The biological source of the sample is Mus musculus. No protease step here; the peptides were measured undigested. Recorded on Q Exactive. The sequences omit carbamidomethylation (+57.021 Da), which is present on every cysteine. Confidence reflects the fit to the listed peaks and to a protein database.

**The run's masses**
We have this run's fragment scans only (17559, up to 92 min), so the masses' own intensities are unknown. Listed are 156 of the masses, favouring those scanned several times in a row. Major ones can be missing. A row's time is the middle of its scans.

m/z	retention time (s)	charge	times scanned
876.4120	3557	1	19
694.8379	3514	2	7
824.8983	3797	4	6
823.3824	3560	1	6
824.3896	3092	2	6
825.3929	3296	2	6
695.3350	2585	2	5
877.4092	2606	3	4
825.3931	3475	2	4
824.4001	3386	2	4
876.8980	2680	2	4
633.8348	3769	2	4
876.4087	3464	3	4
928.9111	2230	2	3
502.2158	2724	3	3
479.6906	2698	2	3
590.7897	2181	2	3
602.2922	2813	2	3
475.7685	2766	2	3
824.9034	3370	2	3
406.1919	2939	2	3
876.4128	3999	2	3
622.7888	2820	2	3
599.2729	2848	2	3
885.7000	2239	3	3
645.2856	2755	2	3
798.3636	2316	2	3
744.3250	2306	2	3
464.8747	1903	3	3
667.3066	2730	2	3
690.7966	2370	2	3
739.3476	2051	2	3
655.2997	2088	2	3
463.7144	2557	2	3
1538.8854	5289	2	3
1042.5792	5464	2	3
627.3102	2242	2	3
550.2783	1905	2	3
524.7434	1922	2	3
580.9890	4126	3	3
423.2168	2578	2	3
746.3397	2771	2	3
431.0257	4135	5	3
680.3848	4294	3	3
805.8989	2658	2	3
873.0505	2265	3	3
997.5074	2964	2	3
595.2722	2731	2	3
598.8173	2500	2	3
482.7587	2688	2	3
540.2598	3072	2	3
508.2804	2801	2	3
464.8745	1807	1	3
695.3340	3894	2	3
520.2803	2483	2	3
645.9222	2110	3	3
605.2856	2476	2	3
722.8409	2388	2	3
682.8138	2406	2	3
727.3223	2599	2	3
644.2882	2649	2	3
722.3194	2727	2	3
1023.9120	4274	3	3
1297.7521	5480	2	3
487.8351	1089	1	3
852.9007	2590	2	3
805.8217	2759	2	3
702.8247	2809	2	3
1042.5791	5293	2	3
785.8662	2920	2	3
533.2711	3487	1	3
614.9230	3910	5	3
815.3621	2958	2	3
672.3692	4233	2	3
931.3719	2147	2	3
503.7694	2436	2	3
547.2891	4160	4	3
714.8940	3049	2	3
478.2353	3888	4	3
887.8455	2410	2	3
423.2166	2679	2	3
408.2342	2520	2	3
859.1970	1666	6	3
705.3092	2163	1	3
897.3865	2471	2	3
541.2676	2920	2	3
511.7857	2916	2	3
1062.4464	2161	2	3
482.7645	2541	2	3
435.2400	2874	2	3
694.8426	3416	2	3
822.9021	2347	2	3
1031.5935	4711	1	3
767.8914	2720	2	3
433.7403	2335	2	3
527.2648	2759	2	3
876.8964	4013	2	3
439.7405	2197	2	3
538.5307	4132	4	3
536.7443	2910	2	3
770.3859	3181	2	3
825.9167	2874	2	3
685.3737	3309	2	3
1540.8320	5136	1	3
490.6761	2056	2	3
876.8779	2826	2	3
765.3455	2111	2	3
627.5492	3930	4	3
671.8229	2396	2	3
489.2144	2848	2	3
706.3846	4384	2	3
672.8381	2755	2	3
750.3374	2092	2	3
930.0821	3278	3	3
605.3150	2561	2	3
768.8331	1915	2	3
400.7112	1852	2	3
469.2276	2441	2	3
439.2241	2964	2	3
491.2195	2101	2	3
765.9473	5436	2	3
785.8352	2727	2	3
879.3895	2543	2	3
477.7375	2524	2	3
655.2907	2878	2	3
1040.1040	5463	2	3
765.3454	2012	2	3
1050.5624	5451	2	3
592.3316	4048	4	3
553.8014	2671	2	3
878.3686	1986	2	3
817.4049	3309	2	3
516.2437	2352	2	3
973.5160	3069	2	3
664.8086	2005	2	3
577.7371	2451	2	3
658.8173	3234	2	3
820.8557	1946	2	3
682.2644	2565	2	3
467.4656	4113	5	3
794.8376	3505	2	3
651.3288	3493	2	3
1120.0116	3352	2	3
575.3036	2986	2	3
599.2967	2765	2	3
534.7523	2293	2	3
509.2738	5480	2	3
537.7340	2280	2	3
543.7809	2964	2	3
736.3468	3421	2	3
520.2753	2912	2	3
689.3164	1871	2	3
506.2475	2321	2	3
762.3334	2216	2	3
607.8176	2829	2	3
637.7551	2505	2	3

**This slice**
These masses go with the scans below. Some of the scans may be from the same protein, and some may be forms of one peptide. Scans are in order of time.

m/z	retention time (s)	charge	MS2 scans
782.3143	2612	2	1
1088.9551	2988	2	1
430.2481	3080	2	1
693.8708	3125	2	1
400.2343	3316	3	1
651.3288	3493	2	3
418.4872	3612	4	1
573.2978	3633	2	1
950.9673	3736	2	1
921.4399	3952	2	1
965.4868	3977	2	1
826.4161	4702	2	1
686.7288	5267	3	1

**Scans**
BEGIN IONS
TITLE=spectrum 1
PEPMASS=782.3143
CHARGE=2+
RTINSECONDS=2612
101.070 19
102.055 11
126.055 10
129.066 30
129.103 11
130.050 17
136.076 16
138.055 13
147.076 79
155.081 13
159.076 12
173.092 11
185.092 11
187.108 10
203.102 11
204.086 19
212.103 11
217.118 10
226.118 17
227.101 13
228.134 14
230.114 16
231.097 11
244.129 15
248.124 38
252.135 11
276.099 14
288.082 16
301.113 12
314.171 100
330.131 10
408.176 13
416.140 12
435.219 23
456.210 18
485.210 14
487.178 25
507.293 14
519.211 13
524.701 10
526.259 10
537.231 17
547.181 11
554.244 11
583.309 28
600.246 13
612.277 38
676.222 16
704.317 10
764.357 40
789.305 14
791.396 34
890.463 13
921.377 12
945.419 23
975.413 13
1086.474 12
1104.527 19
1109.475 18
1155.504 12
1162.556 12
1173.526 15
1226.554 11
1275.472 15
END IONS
Candidate peptides:
  DGDQMELGEENGAAGA (confidence 90%)
From: Heterogeneous nuclear ribonucleoprotein U (Hnrnpu, Q8VEK3)
Interpreted peaks: 147.076 is y2, 288.082 is b3, 416.140 is b4, 547.181 is b5, 676.222 is b6, 789.305 is b7, 1275.472 is b12, 129.066 is y2-H2O, 101.070 is imm(Q), 102.055 is imm(E)

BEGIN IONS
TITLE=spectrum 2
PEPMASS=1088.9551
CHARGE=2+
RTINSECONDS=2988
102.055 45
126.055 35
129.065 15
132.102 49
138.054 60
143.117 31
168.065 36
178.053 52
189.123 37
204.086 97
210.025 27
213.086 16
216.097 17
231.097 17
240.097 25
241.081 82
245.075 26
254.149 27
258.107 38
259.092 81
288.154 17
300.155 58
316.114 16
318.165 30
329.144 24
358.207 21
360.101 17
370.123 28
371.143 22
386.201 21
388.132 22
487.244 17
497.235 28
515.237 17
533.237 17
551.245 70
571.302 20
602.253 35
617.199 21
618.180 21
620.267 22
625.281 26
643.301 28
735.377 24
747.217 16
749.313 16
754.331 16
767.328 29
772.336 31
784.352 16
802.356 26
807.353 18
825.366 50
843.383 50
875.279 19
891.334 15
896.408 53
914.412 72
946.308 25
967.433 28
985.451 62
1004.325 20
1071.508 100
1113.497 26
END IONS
Candidate peptides:
  SGAGLEQEAAAGAEDDEEEEGI (confidence 99%)
From: Heterogeneous nuclear ribonucleoprotein U (Hnrnpu, Q8VEK3)
Interpreted peaks: 132.102 is y1, 189.123 is y2, 318.165 is y3, 216.097 is b3, 386.201 is b5, 515.237 is b6, 643.301 is b7, 772.336 is b8, 843.383 is b9, 914.412 is b10, 985.451 is b11, 1113.497 is b13, 300.155 is y3-H2O, 497.235 is b6-H2O, 625.281 is b7-H2O, 754.331 is b8-H2O, 825.366 is b9-H2O, 896.408 is b10-H2O, 967.433 is b11-H2O, 358.207 is a5, 240.097 is internal-GAE-H2O, 258.107 is internal-GAE, 316.114 is internal-AED, 329.144 is internal-QEA, 360.101 is internal-EDD, 370.123 is internal-EEE-H2O, 388.132 is internal-EEE, 102.055 is imm(E)

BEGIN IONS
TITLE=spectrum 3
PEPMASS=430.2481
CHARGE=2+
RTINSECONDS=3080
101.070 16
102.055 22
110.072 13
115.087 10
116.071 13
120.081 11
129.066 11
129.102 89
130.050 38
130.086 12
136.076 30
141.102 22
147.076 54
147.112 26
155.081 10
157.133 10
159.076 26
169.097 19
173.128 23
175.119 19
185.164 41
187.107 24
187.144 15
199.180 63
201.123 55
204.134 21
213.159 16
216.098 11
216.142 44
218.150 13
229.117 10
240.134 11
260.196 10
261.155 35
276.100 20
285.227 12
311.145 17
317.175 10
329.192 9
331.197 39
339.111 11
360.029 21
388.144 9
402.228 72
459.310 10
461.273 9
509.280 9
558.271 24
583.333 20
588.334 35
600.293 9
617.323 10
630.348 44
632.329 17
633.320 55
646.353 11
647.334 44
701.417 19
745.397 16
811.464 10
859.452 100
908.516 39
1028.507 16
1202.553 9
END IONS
Candidate peptides:
  LVSGAGDIK (confidence 50%)
  GTGAAELLK (confidence 10%)
The evidence is split between these peptides.
From: T-complex protein 1 subunit zeta (Cct6a, P80317) (or a close relative), if the peptide is right
Interpreted peaks for the first candidate: 147.112 is y1, 260.196 is y2, 647.334 is y7, 213.159 is b2, 600.293 is b7, 129.102 is y1-H2O, 130.086 is y1-NH3, 185.164 is a2

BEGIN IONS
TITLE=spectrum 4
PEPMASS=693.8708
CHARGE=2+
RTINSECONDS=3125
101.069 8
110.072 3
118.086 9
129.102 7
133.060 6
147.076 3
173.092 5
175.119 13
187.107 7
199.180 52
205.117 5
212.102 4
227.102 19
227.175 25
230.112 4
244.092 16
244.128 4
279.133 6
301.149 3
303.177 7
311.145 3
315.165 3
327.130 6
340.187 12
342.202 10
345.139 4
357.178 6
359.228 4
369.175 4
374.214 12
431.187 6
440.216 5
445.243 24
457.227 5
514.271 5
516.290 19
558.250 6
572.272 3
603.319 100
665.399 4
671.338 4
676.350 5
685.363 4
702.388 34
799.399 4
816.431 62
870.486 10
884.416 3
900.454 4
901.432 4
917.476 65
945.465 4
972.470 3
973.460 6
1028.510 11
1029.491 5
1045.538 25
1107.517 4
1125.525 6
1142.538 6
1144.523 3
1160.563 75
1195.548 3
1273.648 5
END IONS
Candidate peptides:
  ILDQTNVSAAAQR (confidence 99%)
From: Heterogeneous nuclear ribonucleoprotein U (Hnrnpu, Q8VEK3)
Interpreted peaks: 175.119 is y1, 303.177 is y2, 374.214 is y3, 516.290 is y5, 603.319 is y6, 702.388 is y7, 816.431 is y8, 917.476 is y9, 1045.538 is y10, 1160.563 is y11, 1273.648 is y12, 227.175 is b2, 342.202 is b3, 799.399 is y8-NH3, 900.454 is y9-NH3, 1028.510 is y10-NH3, 514.271 is y10-H2O++, 572.272 is y11-NH3++, 199.180 is a2, 187.107 is internal-VS, 212.102 is internal-QT-H2O, 230.112 is internal-QT, 244.092 is internal-DQ, 301.149 is internal-NVS, 315.165 is internal-TNV, 327.130 is internal-DQT-H2O, 345.139 is internal-DQT, 357.178 is internal-LDQ, 101.069 is imm(Q)

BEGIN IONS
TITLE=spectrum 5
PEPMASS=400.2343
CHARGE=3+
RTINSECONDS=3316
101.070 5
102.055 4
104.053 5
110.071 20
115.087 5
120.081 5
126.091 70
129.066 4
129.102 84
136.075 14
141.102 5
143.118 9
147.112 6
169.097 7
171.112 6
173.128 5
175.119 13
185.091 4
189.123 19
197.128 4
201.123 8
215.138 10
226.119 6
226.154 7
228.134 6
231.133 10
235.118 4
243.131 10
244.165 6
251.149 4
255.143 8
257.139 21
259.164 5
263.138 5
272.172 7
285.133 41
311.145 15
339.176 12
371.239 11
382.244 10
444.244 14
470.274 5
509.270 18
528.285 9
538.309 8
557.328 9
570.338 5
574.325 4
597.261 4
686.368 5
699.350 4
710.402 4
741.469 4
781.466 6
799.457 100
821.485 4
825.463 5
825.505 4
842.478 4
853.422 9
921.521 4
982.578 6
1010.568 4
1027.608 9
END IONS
Candidate peptides: unassigned

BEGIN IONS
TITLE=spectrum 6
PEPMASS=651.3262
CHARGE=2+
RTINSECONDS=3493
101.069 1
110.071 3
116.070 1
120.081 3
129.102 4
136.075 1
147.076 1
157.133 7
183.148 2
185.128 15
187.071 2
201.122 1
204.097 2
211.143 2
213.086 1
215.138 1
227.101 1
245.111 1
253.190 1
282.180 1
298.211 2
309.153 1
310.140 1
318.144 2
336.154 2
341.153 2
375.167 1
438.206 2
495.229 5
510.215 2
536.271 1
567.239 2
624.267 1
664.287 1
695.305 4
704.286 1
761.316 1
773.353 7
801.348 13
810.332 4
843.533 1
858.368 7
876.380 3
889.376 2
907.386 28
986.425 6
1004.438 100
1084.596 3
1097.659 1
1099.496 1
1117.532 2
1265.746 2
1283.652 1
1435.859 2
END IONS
Candidate peptides:
  ALLPPDAEGPHGQ (confidence 99%)
From: Carbonyl reductase [NADPH] 1 (Cbr1, P48758)
Interpreted peaks: 147.076 is y1, 204.097 is y2, 341.153 is y3, 438.206 is y4, 495.229 is y5, 624.267 is y6, 695.305 is y7, 810.332 is y8, 907.386 is y9, 1004.438 is y10, 1117.532 is y11, 185.128 is b2, 298.211 is b3, 187.071 is y2-NH3, 889.376 is y9-H2O, 986.425 is y10-H2O, 157.133 is a2, 183.148 is internal-LP-CO, 211.143 is internal-LP, 213.086 is internal-PD, 310.140 is internal-PPD, 510.215 is internal-PPDAE, 567.239 is internal-PPDAEG, 101.069 is imm(Q), 110.071 is imm(H)

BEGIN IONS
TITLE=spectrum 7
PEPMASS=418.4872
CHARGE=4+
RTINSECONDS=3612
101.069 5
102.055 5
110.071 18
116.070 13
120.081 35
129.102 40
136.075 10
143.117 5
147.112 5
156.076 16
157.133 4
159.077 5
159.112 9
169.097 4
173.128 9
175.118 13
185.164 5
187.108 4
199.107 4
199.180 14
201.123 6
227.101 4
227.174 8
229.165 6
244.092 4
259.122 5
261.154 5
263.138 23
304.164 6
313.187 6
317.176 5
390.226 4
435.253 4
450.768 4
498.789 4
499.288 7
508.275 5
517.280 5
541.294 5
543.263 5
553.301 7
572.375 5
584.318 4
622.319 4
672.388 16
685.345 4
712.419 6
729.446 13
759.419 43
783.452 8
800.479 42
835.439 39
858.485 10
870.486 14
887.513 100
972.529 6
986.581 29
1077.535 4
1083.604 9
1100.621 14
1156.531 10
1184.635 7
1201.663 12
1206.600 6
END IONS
Relative to scan 4, this peptide measures about 284.19 Da heavier. Recurring here: scan 4's b2. Shifted by that mass: that scan's y5 to 800.479 (y7 here), y6 to 887.513 (y8 here), y7 to 986.581 (y9 here), y8 to 1100.621 (y10 here), y9 to 1201.663 (y11 here).
Candidate peptides:
  ILDQTNVSAAAQRRK (confidence 99%)
From: Heterogeneous nuclear ribonucleoprotein U (Hnrnpu, Q8VEK3)
Interpreted peaks: 147.112 is y1, 729.446 is y6, 800.479 is y7, 887.513 is y8, 986.581 is y9, 1100.621 is y10, 1201.663 is y11, 227.174 is b2, 685.345 is b6, 129.102 is y1-H2O, 712.419 is y6-NH3, 783.452 is y7-NH3, 870.486 is y8-NH3, 435.253 is y8-H2O++, 1083.604 is y10-NH3, 1184.635 is y11-NH3, 553.301 is b5-H2O, 199.180 is a2, 101.069 is imm(Q)

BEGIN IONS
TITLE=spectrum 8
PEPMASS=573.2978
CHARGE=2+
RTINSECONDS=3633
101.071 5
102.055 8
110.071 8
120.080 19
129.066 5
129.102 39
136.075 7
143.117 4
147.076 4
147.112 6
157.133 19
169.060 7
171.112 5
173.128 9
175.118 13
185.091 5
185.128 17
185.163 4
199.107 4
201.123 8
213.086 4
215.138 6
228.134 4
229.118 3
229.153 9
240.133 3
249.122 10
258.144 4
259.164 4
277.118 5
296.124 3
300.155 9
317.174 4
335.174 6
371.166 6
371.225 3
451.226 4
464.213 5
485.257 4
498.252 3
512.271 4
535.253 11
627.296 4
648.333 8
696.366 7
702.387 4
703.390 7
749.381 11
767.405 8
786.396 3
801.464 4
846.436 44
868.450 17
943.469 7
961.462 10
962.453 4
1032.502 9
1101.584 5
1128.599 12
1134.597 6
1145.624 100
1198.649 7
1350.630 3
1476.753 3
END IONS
Candidate peptides:
  IADPTLAEMGK (confidence 99%)
From: Pyridoxal-dependent decarboxylase domain-containing protein 1 (Pdxdc1, Q99K01)
Interpreted peaks: 147.112 is y1, 335.174 is y3, 464.213 is y4, 535.253 is y5, 648.333 is y6, 749.381 is y7, 846.436 is y8, 961.462 is y9, 1032.502 is y10, 185.128 is b2, 300.155 is b3, 498.252 is b5, 129.102 is y1-H2O, 157.133 is a2, 512.271 is internal-PTLAE, 102.055 is imm(E)

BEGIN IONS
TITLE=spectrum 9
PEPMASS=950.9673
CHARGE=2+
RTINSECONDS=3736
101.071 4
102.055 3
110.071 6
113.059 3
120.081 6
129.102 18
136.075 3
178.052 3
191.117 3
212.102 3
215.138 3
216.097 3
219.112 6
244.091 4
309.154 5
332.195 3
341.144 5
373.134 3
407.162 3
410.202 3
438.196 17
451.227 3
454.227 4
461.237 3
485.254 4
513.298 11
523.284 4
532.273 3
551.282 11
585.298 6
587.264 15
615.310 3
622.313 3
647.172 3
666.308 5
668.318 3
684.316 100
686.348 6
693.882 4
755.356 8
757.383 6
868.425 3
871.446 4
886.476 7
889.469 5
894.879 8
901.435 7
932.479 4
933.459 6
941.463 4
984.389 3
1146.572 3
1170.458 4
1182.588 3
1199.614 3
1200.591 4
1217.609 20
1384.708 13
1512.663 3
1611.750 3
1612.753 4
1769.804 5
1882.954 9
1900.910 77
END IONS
Candidate peptides:
  AFLEATKQQEAPPGGEID (confidence 90%)
From: Ethanolamine-phosphate cytidylyltransferase (Pcyt2, Q922E4)
Interpreted peaks: 587.264 is y6, 684.316 is y7, 755.356 is y8, 219.112 is b2, 332.195 is b3, 461.237 is b4, 532.273 is b5, 889.469 is b8, 1146.572 is b10, 1217.609 is b11, 666.308 is y7-H2O, 615.310 is b6-H2O, 1200.591 is b11-NH3, 191.117 is a2, 1900.910 is p, 212.102 is internal-PGG, 244.091 is internal-GGE, 309.154 is internal-PPGG, 341.144 is internal-PGGE, 438.196 is internal-PPGGE, 454.227 is internal-PGGEI, 551.282 is internal-PPGGEI, 101.071 is imm(Q), 102.055 is imm(E), 120.081 is imm(F)

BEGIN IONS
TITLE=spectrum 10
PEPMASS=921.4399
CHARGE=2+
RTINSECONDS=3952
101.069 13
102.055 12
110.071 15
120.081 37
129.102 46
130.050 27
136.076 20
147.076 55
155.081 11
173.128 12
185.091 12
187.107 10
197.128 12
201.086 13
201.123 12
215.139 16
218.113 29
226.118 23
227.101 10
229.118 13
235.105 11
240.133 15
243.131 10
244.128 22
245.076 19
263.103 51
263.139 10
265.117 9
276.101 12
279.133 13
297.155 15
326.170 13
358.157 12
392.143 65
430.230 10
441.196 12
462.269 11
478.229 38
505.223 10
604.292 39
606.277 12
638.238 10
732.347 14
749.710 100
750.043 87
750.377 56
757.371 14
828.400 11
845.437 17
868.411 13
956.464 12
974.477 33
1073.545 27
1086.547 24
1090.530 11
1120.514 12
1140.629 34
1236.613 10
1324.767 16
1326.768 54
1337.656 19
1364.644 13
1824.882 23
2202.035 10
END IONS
Candidate peptides:
  FDEITYVELQKEEAQ (confidence 99%)
From: Heterogeneous nuclear ribonucleoprotein U (Hnrnpu, Q8VEK3)
Interpreted peaks: 147.076 is y1, 218.113 is y2, 604.292 is y5, 732.347 is y6, 845.437 is y7, 974.477 is y8, 1073.545 is y9, 1236.613 is y10, 1337.656 is y11, 263.103 is b2, 392.143 is b3, 505.223 is b4, 606.277 is b5, 868.411 is b7, 130.050 is y1-NH3, 201.086 is y2-NH3, 828.400 is y7-NH3, 956.464 is y8-H2O, 235.105 is a2, 358.157 is internal-DEI, 102.055 is imm(E), 120.081 is imm(F), 136.076 is imm(Y)

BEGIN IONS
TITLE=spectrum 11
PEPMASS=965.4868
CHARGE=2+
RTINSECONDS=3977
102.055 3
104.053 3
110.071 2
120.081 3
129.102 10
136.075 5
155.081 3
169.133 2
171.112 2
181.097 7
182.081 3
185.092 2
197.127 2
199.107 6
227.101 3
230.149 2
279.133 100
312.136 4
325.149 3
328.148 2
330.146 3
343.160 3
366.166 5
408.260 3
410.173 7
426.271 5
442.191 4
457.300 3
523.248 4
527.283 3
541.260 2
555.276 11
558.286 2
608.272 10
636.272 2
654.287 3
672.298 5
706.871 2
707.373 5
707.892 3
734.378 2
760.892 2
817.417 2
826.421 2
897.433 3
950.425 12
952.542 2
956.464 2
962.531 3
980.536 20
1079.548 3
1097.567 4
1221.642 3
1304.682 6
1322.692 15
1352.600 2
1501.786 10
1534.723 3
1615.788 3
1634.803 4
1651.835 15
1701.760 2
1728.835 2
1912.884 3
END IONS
Candidate peptides:
  KTPVPETNIPGSTPTMPY (confidence 90%)
From: Receptor-interacting serine/threonine-protein kinase 1 (Ripk1, Q60855)
Interpreted peaks: 182.081 is y1, 279.133 is y2, 410.173 is y3, 608.272 is y5, 950.425 is y9, 230.149 is b2, 426.271 is b4, 980.536 is b9, 1221.642 is b12, 1322.692 is b13, 760.892 is b15++, 1651.835 is b16, 826.421 is b16++, 408.260 is b4-H2O, 962.531 is b9-H2O, 1304.682 is b13-H2O, 1634.803 is b16-NH3, 817.417 is b16-H2O++, 952.542 is a9, 155.081 is internal-PG, 169.133 is internal-PV-CO, 171.112 is internal-TP-CO, 181.097 is internal-TP-H2O, 197.127 is internal-PV, 199.107 is internal-TP, 227.101 is internal-PE, 312.136 is internal-PTM-H2O, 328.148 is internal-PET, 330.146 is internal-PTM, 343.160 is internal-PGST, 442.191 is internal-PETN, 541.260 is internal-PGSTPT, 555.276 is internal-PETNI, 102.055 is imm(E), 104.053 is imm(M), 136.075 is imm(Y)

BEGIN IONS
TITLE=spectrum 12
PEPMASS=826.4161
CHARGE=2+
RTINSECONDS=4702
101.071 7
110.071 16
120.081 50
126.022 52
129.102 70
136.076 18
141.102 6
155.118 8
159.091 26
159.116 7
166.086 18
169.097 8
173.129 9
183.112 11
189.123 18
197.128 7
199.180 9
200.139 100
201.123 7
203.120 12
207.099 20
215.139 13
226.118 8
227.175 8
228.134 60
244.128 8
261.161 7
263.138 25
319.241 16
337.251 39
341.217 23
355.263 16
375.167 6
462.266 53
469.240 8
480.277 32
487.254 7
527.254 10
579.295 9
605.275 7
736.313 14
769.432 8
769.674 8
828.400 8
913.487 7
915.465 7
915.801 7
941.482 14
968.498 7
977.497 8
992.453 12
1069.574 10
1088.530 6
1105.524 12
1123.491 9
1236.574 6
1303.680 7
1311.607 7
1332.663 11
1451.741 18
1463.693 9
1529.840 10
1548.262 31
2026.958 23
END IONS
Candidate peptides:
  NILGTNTIMDKMMVA (confidence 90%)
From: Heterogeneous nuclear ribonucleoprotein U (Hnrnpu, Q8VEK3)
Interpreted peaks: 189.123 is y2, 579.295 is y5, 1311.607 is y12, 228.134 is b2, 341.217 is b3, 1332.663 is b12, 1463.693 is b13, 1236.574 is y11-H2O, 941.482 is b9-NH3, 200.139 is a2, 375.167 is internal-MDK

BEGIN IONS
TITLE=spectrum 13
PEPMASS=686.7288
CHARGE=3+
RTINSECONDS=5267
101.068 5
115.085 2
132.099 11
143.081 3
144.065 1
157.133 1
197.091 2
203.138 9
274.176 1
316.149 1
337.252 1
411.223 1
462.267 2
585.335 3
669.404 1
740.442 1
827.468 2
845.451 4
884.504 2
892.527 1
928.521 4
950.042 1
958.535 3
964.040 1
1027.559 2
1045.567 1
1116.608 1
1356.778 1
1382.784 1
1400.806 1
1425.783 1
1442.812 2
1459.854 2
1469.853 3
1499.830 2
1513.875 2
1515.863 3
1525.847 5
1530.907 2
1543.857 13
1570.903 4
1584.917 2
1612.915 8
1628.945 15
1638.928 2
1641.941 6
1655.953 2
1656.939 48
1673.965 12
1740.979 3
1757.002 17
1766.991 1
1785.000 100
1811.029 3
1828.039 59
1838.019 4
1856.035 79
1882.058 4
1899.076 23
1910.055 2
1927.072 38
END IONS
Candidate peptides:
  (+42.01)-TATLRPYLSAVRATLQAAL (confidence 99%)
From: Actin-related protein 2/3 complex subunit 4 (Arpc4, P59999)
Interpreted peaks: 132.099 is y1, 203.138 is y2, 274.176 is y3, 144.065 is b1, 316.149 is b3, 585.335 is b5, 845.451 is b7, 958.535 is b8, 1045.567 is b9, 1116.608 is b10, 1442.812 is b13, 1543.857 is b14, 1656.939 is b15, 1785.000 is b16, 1856.035 is b17, 928.521 is b17++, 1927.072 is b18, 964.040 is b18++, 1612.915 is y15-NH3, 197.091 is b2-H2O, 411.223 is b4-H2O, 1027.559 is b9-H2O, 1425.783 is b13-NH3, 1525.847 is b14-H2O, 1638.928 is b15-H2O, 1766.991 is b16-H2O, 1838.019 is b17-H2O, 1910.055 is b18-NH3, 1515.863 is a14, 1628.945 is a15, 1757.002 is a16, 1828.039 is a17, 1899.076 is a18, 143.081 is internal-AA

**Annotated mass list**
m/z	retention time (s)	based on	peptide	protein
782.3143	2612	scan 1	DGDQMELGEENGAAGA	Hnrnpu
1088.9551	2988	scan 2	SGAGLEQEAAAGAEDDEEEEGI	Hnrnpu
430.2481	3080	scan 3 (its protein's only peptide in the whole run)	LVSGAGDIK (only a guess)	Cct6a (or a close relative), if the peptide is right (rests on one peptide)
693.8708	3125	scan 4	ILDQTNVSAAAQR	Hnrnpu
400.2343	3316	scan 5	unlabelled	-
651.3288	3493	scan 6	ALLPPDAEGPHGQ	Cbr1
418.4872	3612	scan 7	ILDQTNVSAAAQRRK	Hnrnpu
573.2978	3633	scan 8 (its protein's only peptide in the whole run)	IADPTLAEMGK	Pdxdc1 (rests on one peptide)
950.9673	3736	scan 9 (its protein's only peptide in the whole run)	AFLEATKQQEAPPGGEID	Pcyt2 (rests on one peptide)
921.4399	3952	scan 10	FDEITYVELQKEEAQ	Hnrnpu
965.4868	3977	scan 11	KTPVPETNIPGSTPTMPY	Ripk1
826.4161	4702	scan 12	NILGTNTIMDKMMVA	Hnrnpu
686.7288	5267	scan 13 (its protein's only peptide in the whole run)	(+42.01)-TATLRPYLSAVRATLQAAL	Arpc4 (rests on one peptide)

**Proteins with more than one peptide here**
- Scans 1, 2, 4, 7, 10 and 12: 6 peptides of Heterogeneous nuclear ribonucleoprotein U (Hnrnpu, Q8VEK3). These scans cover residues 69-90, 94-109, 502-516, 554-568 and 625-639 of its 800 residues.